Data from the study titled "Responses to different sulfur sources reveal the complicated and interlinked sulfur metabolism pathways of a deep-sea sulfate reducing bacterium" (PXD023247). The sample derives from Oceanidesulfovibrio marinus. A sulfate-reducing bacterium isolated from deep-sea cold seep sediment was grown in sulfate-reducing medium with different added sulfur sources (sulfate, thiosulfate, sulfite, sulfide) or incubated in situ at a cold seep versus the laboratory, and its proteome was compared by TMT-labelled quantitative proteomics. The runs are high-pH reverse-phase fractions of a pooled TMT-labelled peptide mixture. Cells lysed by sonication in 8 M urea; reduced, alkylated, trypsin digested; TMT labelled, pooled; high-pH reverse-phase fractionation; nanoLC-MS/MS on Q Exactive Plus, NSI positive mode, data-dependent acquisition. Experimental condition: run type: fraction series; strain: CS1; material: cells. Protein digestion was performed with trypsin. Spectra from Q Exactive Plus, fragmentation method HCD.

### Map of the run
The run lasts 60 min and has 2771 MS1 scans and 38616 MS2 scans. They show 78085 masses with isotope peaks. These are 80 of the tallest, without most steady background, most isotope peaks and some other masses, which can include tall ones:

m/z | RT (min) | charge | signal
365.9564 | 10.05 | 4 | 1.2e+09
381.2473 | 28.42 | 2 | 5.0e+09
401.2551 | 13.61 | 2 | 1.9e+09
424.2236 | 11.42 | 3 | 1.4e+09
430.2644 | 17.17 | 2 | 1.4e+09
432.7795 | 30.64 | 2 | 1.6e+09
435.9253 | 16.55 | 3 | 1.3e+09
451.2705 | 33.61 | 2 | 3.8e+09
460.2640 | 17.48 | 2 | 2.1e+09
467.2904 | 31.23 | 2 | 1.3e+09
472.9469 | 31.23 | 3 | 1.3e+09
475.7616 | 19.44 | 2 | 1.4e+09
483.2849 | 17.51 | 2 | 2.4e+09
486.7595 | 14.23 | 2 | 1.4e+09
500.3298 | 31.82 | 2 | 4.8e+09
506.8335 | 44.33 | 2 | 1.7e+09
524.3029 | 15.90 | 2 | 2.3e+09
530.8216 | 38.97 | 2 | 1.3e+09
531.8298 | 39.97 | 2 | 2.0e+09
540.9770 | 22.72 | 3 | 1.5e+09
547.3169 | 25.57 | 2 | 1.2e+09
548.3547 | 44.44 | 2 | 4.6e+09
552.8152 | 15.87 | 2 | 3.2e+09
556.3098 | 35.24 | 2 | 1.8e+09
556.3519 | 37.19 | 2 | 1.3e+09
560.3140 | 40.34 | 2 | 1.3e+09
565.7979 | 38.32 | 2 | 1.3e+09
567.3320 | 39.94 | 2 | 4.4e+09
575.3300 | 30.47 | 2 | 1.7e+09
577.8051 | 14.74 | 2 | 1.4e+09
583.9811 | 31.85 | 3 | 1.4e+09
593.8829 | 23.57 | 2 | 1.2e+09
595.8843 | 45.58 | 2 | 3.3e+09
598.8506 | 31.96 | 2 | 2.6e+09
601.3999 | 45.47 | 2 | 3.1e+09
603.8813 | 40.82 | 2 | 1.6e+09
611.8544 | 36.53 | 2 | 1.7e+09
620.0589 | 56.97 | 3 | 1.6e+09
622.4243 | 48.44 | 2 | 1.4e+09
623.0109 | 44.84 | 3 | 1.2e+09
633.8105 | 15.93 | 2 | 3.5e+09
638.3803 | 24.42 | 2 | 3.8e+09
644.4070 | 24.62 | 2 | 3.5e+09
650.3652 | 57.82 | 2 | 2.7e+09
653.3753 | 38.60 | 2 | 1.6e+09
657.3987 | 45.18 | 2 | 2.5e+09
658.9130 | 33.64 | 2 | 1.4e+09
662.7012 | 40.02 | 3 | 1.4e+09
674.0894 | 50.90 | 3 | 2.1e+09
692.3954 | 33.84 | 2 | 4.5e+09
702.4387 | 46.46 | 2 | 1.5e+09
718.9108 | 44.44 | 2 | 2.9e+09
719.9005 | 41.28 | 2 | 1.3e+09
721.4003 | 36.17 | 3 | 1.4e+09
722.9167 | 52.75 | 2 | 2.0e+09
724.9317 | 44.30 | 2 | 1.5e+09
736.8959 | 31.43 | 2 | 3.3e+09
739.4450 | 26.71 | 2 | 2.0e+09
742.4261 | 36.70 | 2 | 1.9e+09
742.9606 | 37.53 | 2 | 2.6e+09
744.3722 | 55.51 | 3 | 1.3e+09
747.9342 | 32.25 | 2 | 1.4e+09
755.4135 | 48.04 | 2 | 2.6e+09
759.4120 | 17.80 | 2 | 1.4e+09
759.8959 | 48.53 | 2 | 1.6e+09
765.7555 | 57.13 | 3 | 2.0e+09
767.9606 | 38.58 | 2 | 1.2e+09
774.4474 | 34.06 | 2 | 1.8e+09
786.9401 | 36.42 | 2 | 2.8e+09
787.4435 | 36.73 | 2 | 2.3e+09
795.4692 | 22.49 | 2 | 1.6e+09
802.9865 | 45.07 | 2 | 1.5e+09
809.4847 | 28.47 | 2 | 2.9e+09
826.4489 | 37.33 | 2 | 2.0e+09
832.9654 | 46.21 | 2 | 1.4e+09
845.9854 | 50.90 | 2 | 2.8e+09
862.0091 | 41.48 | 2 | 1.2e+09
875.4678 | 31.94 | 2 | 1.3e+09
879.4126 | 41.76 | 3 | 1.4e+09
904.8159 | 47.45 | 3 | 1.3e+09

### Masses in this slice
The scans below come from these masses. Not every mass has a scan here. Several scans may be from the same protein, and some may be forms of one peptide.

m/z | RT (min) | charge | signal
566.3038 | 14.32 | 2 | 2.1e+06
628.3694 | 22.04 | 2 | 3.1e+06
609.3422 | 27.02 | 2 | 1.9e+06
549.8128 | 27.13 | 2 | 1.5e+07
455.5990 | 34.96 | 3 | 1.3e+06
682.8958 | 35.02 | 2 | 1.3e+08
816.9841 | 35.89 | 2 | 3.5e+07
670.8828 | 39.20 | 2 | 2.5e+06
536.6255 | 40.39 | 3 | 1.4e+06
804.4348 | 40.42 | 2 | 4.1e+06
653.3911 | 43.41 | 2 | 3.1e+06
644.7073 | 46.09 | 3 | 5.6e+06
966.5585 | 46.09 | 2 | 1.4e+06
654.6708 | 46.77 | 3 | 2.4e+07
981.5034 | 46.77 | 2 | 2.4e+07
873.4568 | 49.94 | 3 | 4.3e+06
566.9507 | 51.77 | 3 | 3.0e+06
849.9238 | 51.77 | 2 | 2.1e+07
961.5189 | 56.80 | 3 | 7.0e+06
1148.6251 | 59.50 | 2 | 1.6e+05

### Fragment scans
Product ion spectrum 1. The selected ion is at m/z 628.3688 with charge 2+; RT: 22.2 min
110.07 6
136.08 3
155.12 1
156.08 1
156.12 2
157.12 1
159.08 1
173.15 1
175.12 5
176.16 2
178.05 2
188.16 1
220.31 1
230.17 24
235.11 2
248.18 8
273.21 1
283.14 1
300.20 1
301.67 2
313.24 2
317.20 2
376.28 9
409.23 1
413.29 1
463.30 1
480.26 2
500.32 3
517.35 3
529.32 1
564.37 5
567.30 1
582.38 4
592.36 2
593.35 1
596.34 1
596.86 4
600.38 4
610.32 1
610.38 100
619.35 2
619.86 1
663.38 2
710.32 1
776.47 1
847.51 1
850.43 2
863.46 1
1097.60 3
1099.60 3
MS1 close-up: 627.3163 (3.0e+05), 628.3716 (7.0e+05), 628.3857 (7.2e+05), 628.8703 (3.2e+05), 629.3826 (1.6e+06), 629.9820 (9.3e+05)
Peak identities: 376.28 (y1) | 663.38 (y4) | 776.47 (y5) | 317.20 (b1) | 480.26 (b2) | 593.35 (b3) | 136.08 (imm Y) | 230.17 (cleaved tag)
Best match: (tmt)-SYLSEAK(tmt) 90%

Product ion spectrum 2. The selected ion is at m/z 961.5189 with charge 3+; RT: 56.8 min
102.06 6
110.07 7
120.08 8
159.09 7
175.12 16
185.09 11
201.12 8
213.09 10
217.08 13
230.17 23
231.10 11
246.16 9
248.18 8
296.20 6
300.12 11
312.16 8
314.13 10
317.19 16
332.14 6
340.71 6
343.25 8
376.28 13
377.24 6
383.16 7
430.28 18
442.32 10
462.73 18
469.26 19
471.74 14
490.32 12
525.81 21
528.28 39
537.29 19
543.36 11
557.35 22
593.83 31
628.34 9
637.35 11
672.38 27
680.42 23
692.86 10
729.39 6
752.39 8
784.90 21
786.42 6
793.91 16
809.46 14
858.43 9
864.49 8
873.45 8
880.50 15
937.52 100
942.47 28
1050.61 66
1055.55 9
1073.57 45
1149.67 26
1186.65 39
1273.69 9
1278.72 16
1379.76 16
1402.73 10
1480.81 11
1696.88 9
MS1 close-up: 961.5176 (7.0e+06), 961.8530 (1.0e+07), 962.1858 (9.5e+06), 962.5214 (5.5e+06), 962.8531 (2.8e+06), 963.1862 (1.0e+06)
Peak identities: -
Best match: unidentified

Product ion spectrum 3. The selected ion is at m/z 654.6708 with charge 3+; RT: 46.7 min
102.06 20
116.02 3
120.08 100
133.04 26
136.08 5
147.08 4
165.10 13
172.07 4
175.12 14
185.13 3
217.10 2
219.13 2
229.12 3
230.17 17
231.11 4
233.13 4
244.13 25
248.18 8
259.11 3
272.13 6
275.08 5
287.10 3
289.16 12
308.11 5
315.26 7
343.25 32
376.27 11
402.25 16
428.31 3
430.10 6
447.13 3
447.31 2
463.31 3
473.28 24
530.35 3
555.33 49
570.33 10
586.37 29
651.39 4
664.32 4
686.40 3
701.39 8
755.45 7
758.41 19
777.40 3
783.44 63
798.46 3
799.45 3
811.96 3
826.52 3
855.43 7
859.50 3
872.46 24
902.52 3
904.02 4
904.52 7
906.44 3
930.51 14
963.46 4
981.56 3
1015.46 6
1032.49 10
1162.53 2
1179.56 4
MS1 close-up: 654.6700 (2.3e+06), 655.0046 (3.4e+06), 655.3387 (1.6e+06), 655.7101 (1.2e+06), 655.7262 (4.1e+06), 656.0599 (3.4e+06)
Peak identities: 175.12 (y1) | 289.16 (y2) | 402.25 (y3) | 473.28 (y4) | 586.37 (y5) | 701.39 (y6) | 758.41 (y7) | 872.46 (y8) | 1032.49 (y9) | 1179.56 (y10) | 343.25 (b1) | 555.33 (b3) | 783.44 (b5) | 930.51 (b6) | 272.13 (y2-NH3) | 855.43 (y8-NH3) | 1015.46 (y9-NH3) | 1162.53 (y10-NH3) | 315.26 (a1) | 755.45 (a5) | 902.52 (a6) | 172.07 (internal NG) | 185.13 (internal LA) | 229.12 (internal VE) | 275.08 (internal C(cam)N) | 287.10 (internal NGD) | 308.11 (internal FC(cam)) | 447.13 (internal C(cam)NGD) | 102.06 (imm E) | 120.08 (imm F) | 133.04 (imm C(cam)) | 230.17 (cleaved tag)
Best match: (tmt)-LPDVEFC(cam)NGDLALNR 99%

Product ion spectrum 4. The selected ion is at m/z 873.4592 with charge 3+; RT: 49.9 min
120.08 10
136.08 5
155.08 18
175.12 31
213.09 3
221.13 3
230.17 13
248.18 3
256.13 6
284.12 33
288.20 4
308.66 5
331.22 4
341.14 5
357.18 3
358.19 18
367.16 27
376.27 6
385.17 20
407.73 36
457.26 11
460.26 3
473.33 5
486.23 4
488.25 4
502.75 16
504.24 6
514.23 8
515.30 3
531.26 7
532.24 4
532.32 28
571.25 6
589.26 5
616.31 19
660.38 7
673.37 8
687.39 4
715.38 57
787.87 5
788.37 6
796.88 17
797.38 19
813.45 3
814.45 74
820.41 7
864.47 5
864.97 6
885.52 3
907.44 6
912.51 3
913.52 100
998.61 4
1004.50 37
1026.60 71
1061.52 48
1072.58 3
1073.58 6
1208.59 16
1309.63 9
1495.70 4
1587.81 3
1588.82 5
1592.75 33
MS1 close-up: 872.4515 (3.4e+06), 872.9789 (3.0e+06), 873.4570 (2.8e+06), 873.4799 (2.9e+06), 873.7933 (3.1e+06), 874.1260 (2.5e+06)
Peak identities: 175.12 (y1) | 288.20 (y2) | 532.32 (y4) | 660.38 (y5) | 820.41 (y6) | 907.44 (y7) | 1004.50 (y8) | 502.75 (y8²⁺) | 1061.52 (y9) | 531.26 (y9²⁺) | 1208.59 (y10) | 1309.63 (y11) | 1495.70 (y13) | 1592.75 (y14) | 796.88 (y14²⁺) | 488.25 (b2) | 616.31 (b3) | 715.38 (b4) | 814.45 (b5) | 913.52 (b6) | 1026.60 (b7) | 515.30 (y4-NH3) | 787.87 (y14-H2O²⁺) | 331.22 (a1) | 460.26 (a2) | 687.39 (a4) | 885.52 (a6) | 998.61 (a7) | 155.08 (internal PG) | 284.12 (internal PGE) | 357.18 (internal EQV) | 385.17 (internal PGET) | 532.24 (internal PGETF) | 589.26 (internal PGETFG) | 120.08 (imm F) | 230.17 (cleaved tag) | 788.37 (y14-H2O²⁺ iso1) | 797.38 (y14²⁺ iso1)
Best match: (tmt)-EEQVVVIPGETFGPSC(cam)QPFIR 99%

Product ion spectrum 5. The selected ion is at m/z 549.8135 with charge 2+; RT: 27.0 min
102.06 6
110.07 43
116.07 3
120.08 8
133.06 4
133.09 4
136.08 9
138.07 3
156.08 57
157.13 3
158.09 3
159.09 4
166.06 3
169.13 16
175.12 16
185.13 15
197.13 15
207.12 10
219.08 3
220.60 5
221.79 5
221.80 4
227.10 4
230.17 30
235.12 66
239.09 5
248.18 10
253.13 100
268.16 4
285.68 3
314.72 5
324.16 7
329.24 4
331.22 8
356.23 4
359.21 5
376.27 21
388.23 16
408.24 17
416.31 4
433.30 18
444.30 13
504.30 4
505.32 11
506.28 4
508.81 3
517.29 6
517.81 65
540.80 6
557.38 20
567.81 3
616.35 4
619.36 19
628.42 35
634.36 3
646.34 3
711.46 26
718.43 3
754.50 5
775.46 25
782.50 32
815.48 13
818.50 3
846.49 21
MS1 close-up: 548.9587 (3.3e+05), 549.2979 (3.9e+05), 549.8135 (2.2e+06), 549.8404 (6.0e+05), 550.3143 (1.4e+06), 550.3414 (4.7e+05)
Peak identities: 156.08 (y1) | 253.13 (y2) | 324.16 (y3) | 331.22 (b1) | 444.30 (b2) | 557.38 (b3) | 628.42 (b4) | 775.46 (b5) | 846.49 (b6) | 138.07 (y1-H2O) | 235.12 (y2-H2O) | 711.46 (b5-CH4SO) | 782.50 (b6-CH4SO) | 416.31 (a2) | 818.50 (a6) | 517.81 (prec-CH4SO²⁺) | 540.80 (prec-H2O²⁺) | 110.07 (imm H) | 230.17 (cleaved tag)
Best match: (tmt)-TILAM(ox)APH 99%

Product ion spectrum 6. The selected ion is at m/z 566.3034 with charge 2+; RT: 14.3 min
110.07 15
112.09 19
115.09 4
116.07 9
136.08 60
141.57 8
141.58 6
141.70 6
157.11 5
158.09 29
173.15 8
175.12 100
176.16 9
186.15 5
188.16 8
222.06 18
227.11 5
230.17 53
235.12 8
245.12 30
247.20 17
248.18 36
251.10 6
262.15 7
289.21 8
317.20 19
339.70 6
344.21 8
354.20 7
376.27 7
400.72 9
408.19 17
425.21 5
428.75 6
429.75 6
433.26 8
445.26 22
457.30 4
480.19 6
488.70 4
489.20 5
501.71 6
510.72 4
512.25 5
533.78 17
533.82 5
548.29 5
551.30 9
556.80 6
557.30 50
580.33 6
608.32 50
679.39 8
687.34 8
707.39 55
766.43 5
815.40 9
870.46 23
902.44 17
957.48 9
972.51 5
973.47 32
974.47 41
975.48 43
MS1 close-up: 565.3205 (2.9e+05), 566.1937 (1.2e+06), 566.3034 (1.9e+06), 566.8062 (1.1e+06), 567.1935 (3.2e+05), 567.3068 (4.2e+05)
Peak identities: 175.12 (y1) | 262.15 (y2) | 425.21 (y3) | 687.34 (y5) | 815.40 (y6) | 317.20 (b1) | 445.26 (b2) | 608.32 (b3) | 707.39 (b4) | 870.46 (b5) | 957.48 (b6) | 157.11 (y1-H2O) | 158.09 (y1-NH3) | 245.12 (y2-NH3) | 408.19 (y3-NH3) | 289.21 (a1) | 580.33 (a3) | 679.39 (a4) | 557.30 (prec-H2O²⁺) | 251.10 (internal YS) | 112.09 (imm R-NH3) | 136.08 (imm Y) | 230.17 (cleaved tag)
Best match: (tmt)-SQYVYSR 99%

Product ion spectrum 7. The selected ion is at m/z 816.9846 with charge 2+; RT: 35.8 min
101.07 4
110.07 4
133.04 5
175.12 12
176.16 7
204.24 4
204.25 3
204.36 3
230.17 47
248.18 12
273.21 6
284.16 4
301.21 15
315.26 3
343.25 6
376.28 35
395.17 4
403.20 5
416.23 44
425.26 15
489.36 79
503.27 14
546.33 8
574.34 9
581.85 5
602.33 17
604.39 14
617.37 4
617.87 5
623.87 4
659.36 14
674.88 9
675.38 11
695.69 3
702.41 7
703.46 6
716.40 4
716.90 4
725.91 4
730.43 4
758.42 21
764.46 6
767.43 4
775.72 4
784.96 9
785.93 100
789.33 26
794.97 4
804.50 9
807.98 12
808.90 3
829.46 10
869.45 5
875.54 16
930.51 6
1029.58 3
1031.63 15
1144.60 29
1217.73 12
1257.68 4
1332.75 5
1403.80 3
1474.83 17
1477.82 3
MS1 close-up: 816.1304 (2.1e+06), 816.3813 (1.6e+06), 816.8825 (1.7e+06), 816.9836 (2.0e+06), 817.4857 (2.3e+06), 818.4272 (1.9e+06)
Peak identities: 376.28 (y1) | 489.36 (y2) | 604.39 (y3) | 703.46 (y4) | 804.50 (y5) | 875.54 (y6) | 1031.63 (y8) | 1217.73 (y10) | 1332.75 (y11) | 301.21 (b1) | 416.23 (b2) | 503.27 (b3) | 602.33 (b4) | 659.36 (b5) | 758.42 (b6) | 829.46 (b7) | 930.51 (b8) | 1029.58 (b9) | 1144.60 (b10) | 1257.68 (b11) | 273.21 (a1) | 574.34 (a4) | 730.43 (a6) | 807.98 (prec-H2O²⁺) | 230.17 (cleaved tag)
Best match: (tmt)-ADSVGVATVDIK(tmt) 99%

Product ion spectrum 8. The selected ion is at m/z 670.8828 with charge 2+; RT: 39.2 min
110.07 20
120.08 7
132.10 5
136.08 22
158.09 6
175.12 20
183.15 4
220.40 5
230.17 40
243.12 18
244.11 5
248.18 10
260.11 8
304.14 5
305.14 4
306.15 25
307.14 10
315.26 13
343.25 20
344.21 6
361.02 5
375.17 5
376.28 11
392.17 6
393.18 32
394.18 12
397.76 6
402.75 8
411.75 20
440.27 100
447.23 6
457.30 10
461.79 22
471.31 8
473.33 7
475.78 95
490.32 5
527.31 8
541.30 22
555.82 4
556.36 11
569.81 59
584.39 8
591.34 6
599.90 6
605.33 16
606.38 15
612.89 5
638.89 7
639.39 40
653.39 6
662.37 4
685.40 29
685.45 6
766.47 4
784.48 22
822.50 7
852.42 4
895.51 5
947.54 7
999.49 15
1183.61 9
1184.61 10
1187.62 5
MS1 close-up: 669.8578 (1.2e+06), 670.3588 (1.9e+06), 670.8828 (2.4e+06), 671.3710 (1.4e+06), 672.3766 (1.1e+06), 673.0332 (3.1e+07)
Peak identities: 132.10 (y1) | 343.25 (b1) | 471.31 (b2) | 584.39 (b3) | 685.45 (b4) | 822.50 (b5) | 411.75 (b5²⁺) | 440.27 (b6²⁺) | 475.78 (b7²⁺) | 541.30 (b8²⁺) | 569.81 (b9²⁺) | 605.33 (b10²⁺) | 402.75 (b5-H2O²⁺) | 315.26 (a1) | 662.37 (prec-NH3²⁺) | 260.11 (internal GAM) | 110.07 (imm H) | 230.17 (cleaved tag)
Best match: (tmt)-IQITHGAMGAL 99%

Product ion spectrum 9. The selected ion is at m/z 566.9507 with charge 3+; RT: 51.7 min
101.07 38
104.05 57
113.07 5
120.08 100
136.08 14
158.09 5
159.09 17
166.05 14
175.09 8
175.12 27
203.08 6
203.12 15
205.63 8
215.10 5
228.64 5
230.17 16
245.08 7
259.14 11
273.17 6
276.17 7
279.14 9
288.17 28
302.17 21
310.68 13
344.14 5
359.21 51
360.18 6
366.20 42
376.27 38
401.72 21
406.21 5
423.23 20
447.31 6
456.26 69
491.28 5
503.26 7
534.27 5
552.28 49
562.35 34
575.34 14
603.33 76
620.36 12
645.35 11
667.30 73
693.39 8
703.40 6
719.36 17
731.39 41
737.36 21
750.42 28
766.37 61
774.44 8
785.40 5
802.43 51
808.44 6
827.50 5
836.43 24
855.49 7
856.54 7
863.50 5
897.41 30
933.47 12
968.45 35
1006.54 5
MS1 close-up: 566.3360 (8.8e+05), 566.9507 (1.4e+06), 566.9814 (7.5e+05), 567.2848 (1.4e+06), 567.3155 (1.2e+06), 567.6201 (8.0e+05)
Peak identities: 175.12 (y1) | 276.17 (y2) | 423.23 (y3) | 552.28 (y4) | 667.30 (y5) | 766.37 (y6) | 897.41 (y7) | 968.45 (y8) | 359.21 (b1) | 456.26 (b2) | 603.33 (b3) | 731.39 (b4) | 802.43 (b5) | 933.47 (b6) | 158.09 (y1-NH3) | 259.14 (y2-NH3) | 406.21 (y3-NH3) | 534.27 (y4-H2O) | 785.40 (b5-NH3) | 575.34 (a3) | 703.40 (a4) | 774.44 (a5) | 175.09 (internal AM-CO) | 203.08 (internal AM) | 215.10 (internal VD) | 245.08 (internal DE) | 344.14 (internal VDE) | 101.07 (imm Q) | 104.05 (imm M) | 120.08 (imm F) | 230.17 (cleaved tag)
Best match: (tmt)-EPFQAMVDEFTR 99%

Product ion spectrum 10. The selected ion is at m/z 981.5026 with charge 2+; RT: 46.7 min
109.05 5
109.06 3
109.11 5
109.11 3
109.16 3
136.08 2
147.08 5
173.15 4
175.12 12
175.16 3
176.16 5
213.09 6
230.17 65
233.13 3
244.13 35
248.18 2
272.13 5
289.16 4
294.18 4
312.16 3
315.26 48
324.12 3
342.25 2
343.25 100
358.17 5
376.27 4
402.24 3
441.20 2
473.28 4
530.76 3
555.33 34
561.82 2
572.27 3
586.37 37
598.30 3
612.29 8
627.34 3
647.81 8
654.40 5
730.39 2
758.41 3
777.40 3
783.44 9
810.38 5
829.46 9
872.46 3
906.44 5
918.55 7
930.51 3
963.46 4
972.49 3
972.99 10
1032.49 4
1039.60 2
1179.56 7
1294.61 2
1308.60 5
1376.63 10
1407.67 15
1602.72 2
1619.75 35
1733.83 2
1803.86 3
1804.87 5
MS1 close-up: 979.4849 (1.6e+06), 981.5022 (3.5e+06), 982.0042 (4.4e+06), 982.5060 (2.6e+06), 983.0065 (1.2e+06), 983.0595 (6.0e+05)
Same neutral mass as scan 3, at another charge and at about the same time. Recurring here: that scan's y2, y3, y4, y5, y7, y8, y9 and y10.
Peak identities: 175.12 (y1) | 289.16 (y2) | 402.24 (y3) | 473.28 (y4) | 586.37 (y5) | 758.41 (y7) | 872.46 (y8) | 1032.49 (y9) | 1179.56 (y10) | 1308.60 (y11) | 1407.67 (y12) | 1619.75 (y14) | 810.38 (y14²⁺) | 343.25 (b1) | 555.33 (b3) | 654.40 (b4) | 783.44 (b5) | 930.51 (b6) | 1376.63 (b10) | 272.13 (y2-NH3) | 1602.72 (y14-NH3) | 315.26 (a1) | 972.49 (prec-H2O²⁺) | 972.99 (prec-NH3²⁺) | 213.09 (internal PD) | 312.16 (internal PDV) | 441.20 (internal PDVE) | 230.17 (cleaved tag)
Best match: (tmt)-LPDVEFC(cam)NGDLALNR 99%

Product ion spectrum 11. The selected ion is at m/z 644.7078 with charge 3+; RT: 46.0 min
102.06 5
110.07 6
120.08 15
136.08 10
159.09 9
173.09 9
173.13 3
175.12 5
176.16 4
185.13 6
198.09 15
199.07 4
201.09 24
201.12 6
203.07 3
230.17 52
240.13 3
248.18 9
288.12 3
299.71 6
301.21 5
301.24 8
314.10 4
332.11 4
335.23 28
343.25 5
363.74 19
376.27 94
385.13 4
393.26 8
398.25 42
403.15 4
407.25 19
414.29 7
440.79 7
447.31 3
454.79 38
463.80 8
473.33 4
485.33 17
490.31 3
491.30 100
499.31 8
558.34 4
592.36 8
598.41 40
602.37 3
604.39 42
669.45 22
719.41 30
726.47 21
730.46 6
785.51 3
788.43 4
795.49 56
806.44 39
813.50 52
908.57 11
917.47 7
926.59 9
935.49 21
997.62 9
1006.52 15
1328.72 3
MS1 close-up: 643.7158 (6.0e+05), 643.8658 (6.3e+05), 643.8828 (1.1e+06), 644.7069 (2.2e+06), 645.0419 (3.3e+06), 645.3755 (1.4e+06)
Peak identities: 376.27 (y1) | 491.30 (y2) | 604.39 (y3) | 719.41 (y4) | 806.44 (y5) | 935.49 (y6) | 1006.52 (y7) | 301.21 (b1) | 414.29 (b2) | 485.33 (b3) | 598.41 (b4) | 669.45 (b5) | 726.47 (b6) | 813.50 (b7) | 926.59 (b8) | 997.62 (b9) | 1328.72 (b12) | 788.43 (y5-H2O) | 917.47 (y6-H2O) | 795.49 (b7-H2O) | 908.57 (b8-H2O) | 785.51 (a7) | 173.09 (internal AE-CO) | 173.13 (internal SL-CO) | 185.13 (internal IA) | 201.09 (internal AE) | 201.12 (internal SL) | 203.07 (internal SD) | 288.12 (internal AES) | 314.10 (internal ESD-H2O) | 332.11 (internal ESD) | 403.15 (internal AESD) | 102.06 (imm E) | 230.17 (cleaved tag)
Best match: (tmt)-AIALAGSLAESDIDK(tmt) 99%

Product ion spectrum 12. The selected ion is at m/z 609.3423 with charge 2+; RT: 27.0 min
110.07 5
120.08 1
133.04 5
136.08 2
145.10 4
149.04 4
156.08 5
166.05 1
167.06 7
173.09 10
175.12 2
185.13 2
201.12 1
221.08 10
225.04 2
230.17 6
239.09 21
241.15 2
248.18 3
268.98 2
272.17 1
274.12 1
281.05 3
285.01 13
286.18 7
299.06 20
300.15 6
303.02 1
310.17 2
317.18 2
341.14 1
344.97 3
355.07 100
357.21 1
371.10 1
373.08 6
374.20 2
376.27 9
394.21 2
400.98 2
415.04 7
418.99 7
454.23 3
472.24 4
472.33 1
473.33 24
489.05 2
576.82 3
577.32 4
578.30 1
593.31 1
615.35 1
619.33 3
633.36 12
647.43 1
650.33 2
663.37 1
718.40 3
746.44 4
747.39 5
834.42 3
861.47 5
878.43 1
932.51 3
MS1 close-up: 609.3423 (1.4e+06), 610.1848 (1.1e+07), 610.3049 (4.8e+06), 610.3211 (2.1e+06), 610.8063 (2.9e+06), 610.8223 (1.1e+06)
Peak identities: 376.27 (y1) | 473.33 (y2) | 633.36 (y3) | 746.44 (y4) | 861.47 (y5) | 932.51 (y6) | 173.09 (b2) | 286.18 (b3) | 357.21 (b4) | 472.24 (b5) | 615.35 (y3-H2O) | 454.23 (b5-H2O) | 145.10 (a2) | 300.15 (internal LAD) | 133.04 (imm C(cam)) | 230.17 (cleaved tag)
Best match: TALADIC(cam)PK(tmt) 99%

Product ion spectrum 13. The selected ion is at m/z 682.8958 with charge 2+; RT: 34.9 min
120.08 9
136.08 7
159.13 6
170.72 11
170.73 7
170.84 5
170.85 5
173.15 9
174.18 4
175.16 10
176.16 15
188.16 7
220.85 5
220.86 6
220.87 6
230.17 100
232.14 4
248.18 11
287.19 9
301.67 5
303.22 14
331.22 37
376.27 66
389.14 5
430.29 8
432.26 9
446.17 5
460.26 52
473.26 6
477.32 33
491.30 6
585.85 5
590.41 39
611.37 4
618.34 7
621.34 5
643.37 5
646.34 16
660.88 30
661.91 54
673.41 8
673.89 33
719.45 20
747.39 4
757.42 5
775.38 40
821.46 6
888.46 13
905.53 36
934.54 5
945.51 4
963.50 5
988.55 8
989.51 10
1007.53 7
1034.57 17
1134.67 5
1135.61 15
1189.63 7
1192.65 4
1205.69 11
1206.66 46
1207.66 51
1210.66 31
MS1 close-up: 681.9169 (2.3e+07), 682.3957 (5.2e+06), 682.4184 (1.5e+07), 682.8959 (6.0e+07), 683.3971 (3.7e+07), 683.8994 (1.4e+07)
Peak identities: 376.27 (y1) | 477.32 (y2) | 590.41 (y3) | 719.45 (y4) | 905.53 (y5) | 1034.57 (y6) | 331.22 (b1) | 460.26 (b2) | 646.34 (b3) | 775.38 (b4) | 888.46 (b5) | 989.51 (b6) | 303.22 (a1) | 432.26 (a2) | 618.34 (a3) | 747.39 (a4) | 673.89 (prec-H2O²⁺) | 230.17 (cleaved tag)
Best match: (tmt)-TEWELTK(tmt) 99%

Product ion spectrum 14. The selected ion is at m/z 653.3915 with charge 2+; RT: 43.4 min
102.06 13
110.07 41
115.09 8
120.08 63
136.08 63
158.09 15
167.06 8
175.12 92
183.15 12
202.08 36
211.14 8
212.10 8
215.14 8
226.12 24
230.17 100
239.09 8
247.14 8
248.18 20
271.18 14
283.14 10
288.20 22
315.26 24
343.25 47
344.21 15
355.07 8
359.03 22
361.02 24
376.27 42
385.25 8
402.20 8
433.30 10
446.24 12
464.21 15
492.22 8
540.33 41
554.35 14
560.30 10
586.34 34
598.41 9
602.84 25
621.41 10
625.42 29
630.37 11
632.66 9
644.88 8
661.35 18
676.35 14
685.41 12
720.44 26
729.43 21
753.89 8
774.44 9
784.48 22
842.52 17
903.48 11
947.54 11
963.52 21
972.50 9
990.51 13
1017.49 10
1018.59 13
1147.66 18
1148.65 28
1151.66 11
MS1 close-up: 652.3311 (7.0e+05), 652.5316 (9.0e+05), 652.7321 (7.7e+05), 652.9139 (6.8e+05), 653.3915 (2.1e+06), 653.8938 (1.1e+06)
Peak identities: 175.12 (y1) | 288.20 (y2) | 720.44 (y6) | 963.52 (y8) | 343.25 (b1) | 586.34 (b3) | 685.41 (b4) | 784.48 (b5) | 947.54 (b6) | 158.09 (y1-NH3) | 271.18 (y2-NH3) | 315.26 (a1) | 644.88 (prec-NH3²⁺) | 136.08 (imm Y) | 230.17 (cleaved tag)
Best match: (tmt)-IQDVVYAIR 99%

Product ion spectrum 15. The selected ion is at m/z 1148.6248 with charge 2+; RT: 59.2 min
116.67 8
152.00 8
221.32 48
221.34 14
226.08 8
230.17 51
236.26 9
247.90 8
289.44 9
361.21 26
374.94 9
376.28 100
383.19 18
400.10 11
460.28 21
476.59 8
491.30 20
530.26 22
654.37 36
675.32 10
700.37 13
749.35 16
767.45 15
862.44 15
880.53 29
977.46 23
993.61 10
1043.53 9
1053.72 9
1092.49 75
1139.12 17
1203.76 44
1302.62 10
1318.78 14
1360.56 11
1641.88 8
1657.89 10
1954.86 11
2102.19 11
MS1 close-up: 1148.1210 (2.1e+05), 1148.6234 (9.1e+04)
Peak identities: -
Best match: no peptide assigned

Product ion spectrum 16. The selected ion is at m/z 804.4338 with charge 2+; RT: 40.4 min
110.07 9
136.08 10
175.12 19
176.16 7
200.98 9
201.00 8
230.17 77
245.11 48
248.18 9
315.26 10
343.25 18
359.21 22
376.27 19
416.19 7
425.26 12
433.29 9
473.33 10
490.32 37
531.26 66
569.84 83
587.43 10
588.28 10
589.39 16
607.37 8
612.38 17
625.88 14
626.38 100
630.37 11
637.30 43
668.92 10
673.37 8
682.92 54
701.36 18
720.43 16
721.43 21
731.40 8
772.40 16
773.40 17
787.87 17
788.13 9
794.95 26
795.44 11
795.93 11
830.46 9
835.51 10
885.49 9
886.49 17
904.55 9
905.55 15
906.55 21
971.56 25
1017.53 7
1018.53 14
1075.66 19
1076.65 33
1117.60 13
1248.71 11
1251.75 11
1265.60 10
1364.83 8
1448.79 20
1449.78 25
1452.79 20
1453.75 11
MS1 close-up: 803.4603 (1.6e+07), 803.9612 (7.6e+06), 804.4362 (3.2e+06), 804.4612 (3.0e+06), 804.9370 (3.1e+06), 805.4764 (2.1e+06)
Peak identities: 175.12 (y1) | 637.30 (y5) | 1265.60 (y11) | 343.25 (b1) | 630.37 (b4) | 971.56 (b7) | 315.26 (a1) | 473.33 (a3) | 795.93 (prec-NH3²⁺) | 136.08 (imm Y) | 230.17 (cleaved tag)
Best match: (tmt)-LTGELLDAYNNR 90%
Another precursor seems to contribute: (tmt)-EGDGIAIMVGGK(tmt), charge 2, m/z 802.96; its peaks: 376.27 (y1) | 433.29 (y2) | 490.32 (y3) | 531.26 (b3) | 588.28 (b4) | 589.39 (y4) | 701.36 (b5) | 720.43 (y5) | 772.40 (b6) | 885.49 (b7) | 904.55 (y7)

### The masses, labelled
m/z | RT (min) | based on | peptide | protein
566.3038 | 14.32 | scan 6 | (tmt)-SQYVYSR | Aminotransferase (A0ABX6NGE0)
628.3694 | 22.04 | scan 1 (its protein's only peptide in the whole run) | (tmt)-SYLSEAK(tmt) | Phosphatidic acid phosphatase type 2/haloperoxidase domain-containing protein (A0A6P1ZF11) (rests on one peptide)
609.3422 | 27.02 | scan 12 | TALADIC(cam)PK(tmt) | Aminopeptidase P family protein (A0ABX6NB64)
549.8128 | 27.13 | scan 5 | (tmt)-TILAM(ox)APH | amrB
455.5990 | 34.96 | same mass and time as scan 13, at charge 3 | (tmt)-TEWELTK(tmt) | Aminopeptidase P family protein (A0ABX6NB64)
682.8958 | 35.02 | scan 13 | (tmt)-TEWELTK(tmt) | Aminopeptidase P family protein (A0ABX6NB64)
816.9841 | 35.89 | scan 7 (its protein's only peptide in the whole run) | (tmt)-ADSVGVATVDIK(tmt) | SAF domain-containing protein (A0A6P1ZNK7) (rests on one peptide)
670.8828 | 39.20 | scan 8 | (tmt)-IQITHGAMGAL | Aminotransferase (A0ABX6NGE0)
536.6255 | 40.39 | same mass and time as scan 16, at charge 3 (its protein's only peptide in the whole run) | (tmt)-LTGELLDAYNNR | rpsG (rests on one peptide)
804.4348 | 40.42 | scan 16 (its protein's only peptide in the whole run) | (tmt)-LTGELLDAYNNR | rpsG (rests on one peptide)
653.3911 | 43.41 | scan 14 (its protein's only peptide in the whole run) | (tmt)-IQDVVYAIR | HD domain-containing protein (A0A6P1ZM41) (rests on one peptide)
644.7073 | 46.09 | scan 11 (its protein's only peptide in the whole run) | (tmt)-AIALAGSLAESDIDK(tmt) | EAL domain-containing protein (A0A6P1ZMG8) (rests on one peptide)
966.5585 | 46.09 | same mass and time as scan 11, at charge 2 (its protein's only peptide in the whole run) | (tmt)-AIALAGSLAESDIDK(tmt) | EAL domain-containing protein (A0A6P1ZMG8) (rests on one peptide)
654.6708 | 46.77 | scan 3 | (tmt)-LPDVEFC(cam)NGDLALNR | Aminopeptidase P family protein (A0ABX6NB64)
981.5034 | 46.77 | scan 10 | (tmt)-LPDVEFC(cam)NGDLALNR | Aminopeptidase P family protein (A0ABX6NB64)
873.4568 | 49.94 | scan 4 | (tmt)-EEQVVVIPGETFGPSC(cam)QPFIR | Aminotransferase (A0ABX6NGE0)
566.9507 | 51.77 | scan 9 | (tmt)-EPFQAMVDEFTR | Aminotransferase (A0ABX6NGE0)
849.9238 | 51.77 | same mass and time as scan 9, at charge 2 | (tmt)-EPFQAMVDEFTR | Aminotransferase (A0ABX6NGE0)
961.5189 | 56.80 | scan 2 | unknown | -
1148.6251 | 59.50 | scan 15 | unknown | -

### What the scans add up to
- Scans 3, 10, 12 and 13: 3 peptides of Aminopeptidase P family protein (E8L03_02305, A0ABX6NB64). These scans cover residues 23-31, 126-140 and 146-152 of its 406 residues.
- Scans 4, 6, 8 and 9: 4 peptides of Aminotransferase (E8L03_07495, A0ABX6NGE0). These scans cover residues 71-81, 263-274, 276-282 and 321-341 of its 369 residues.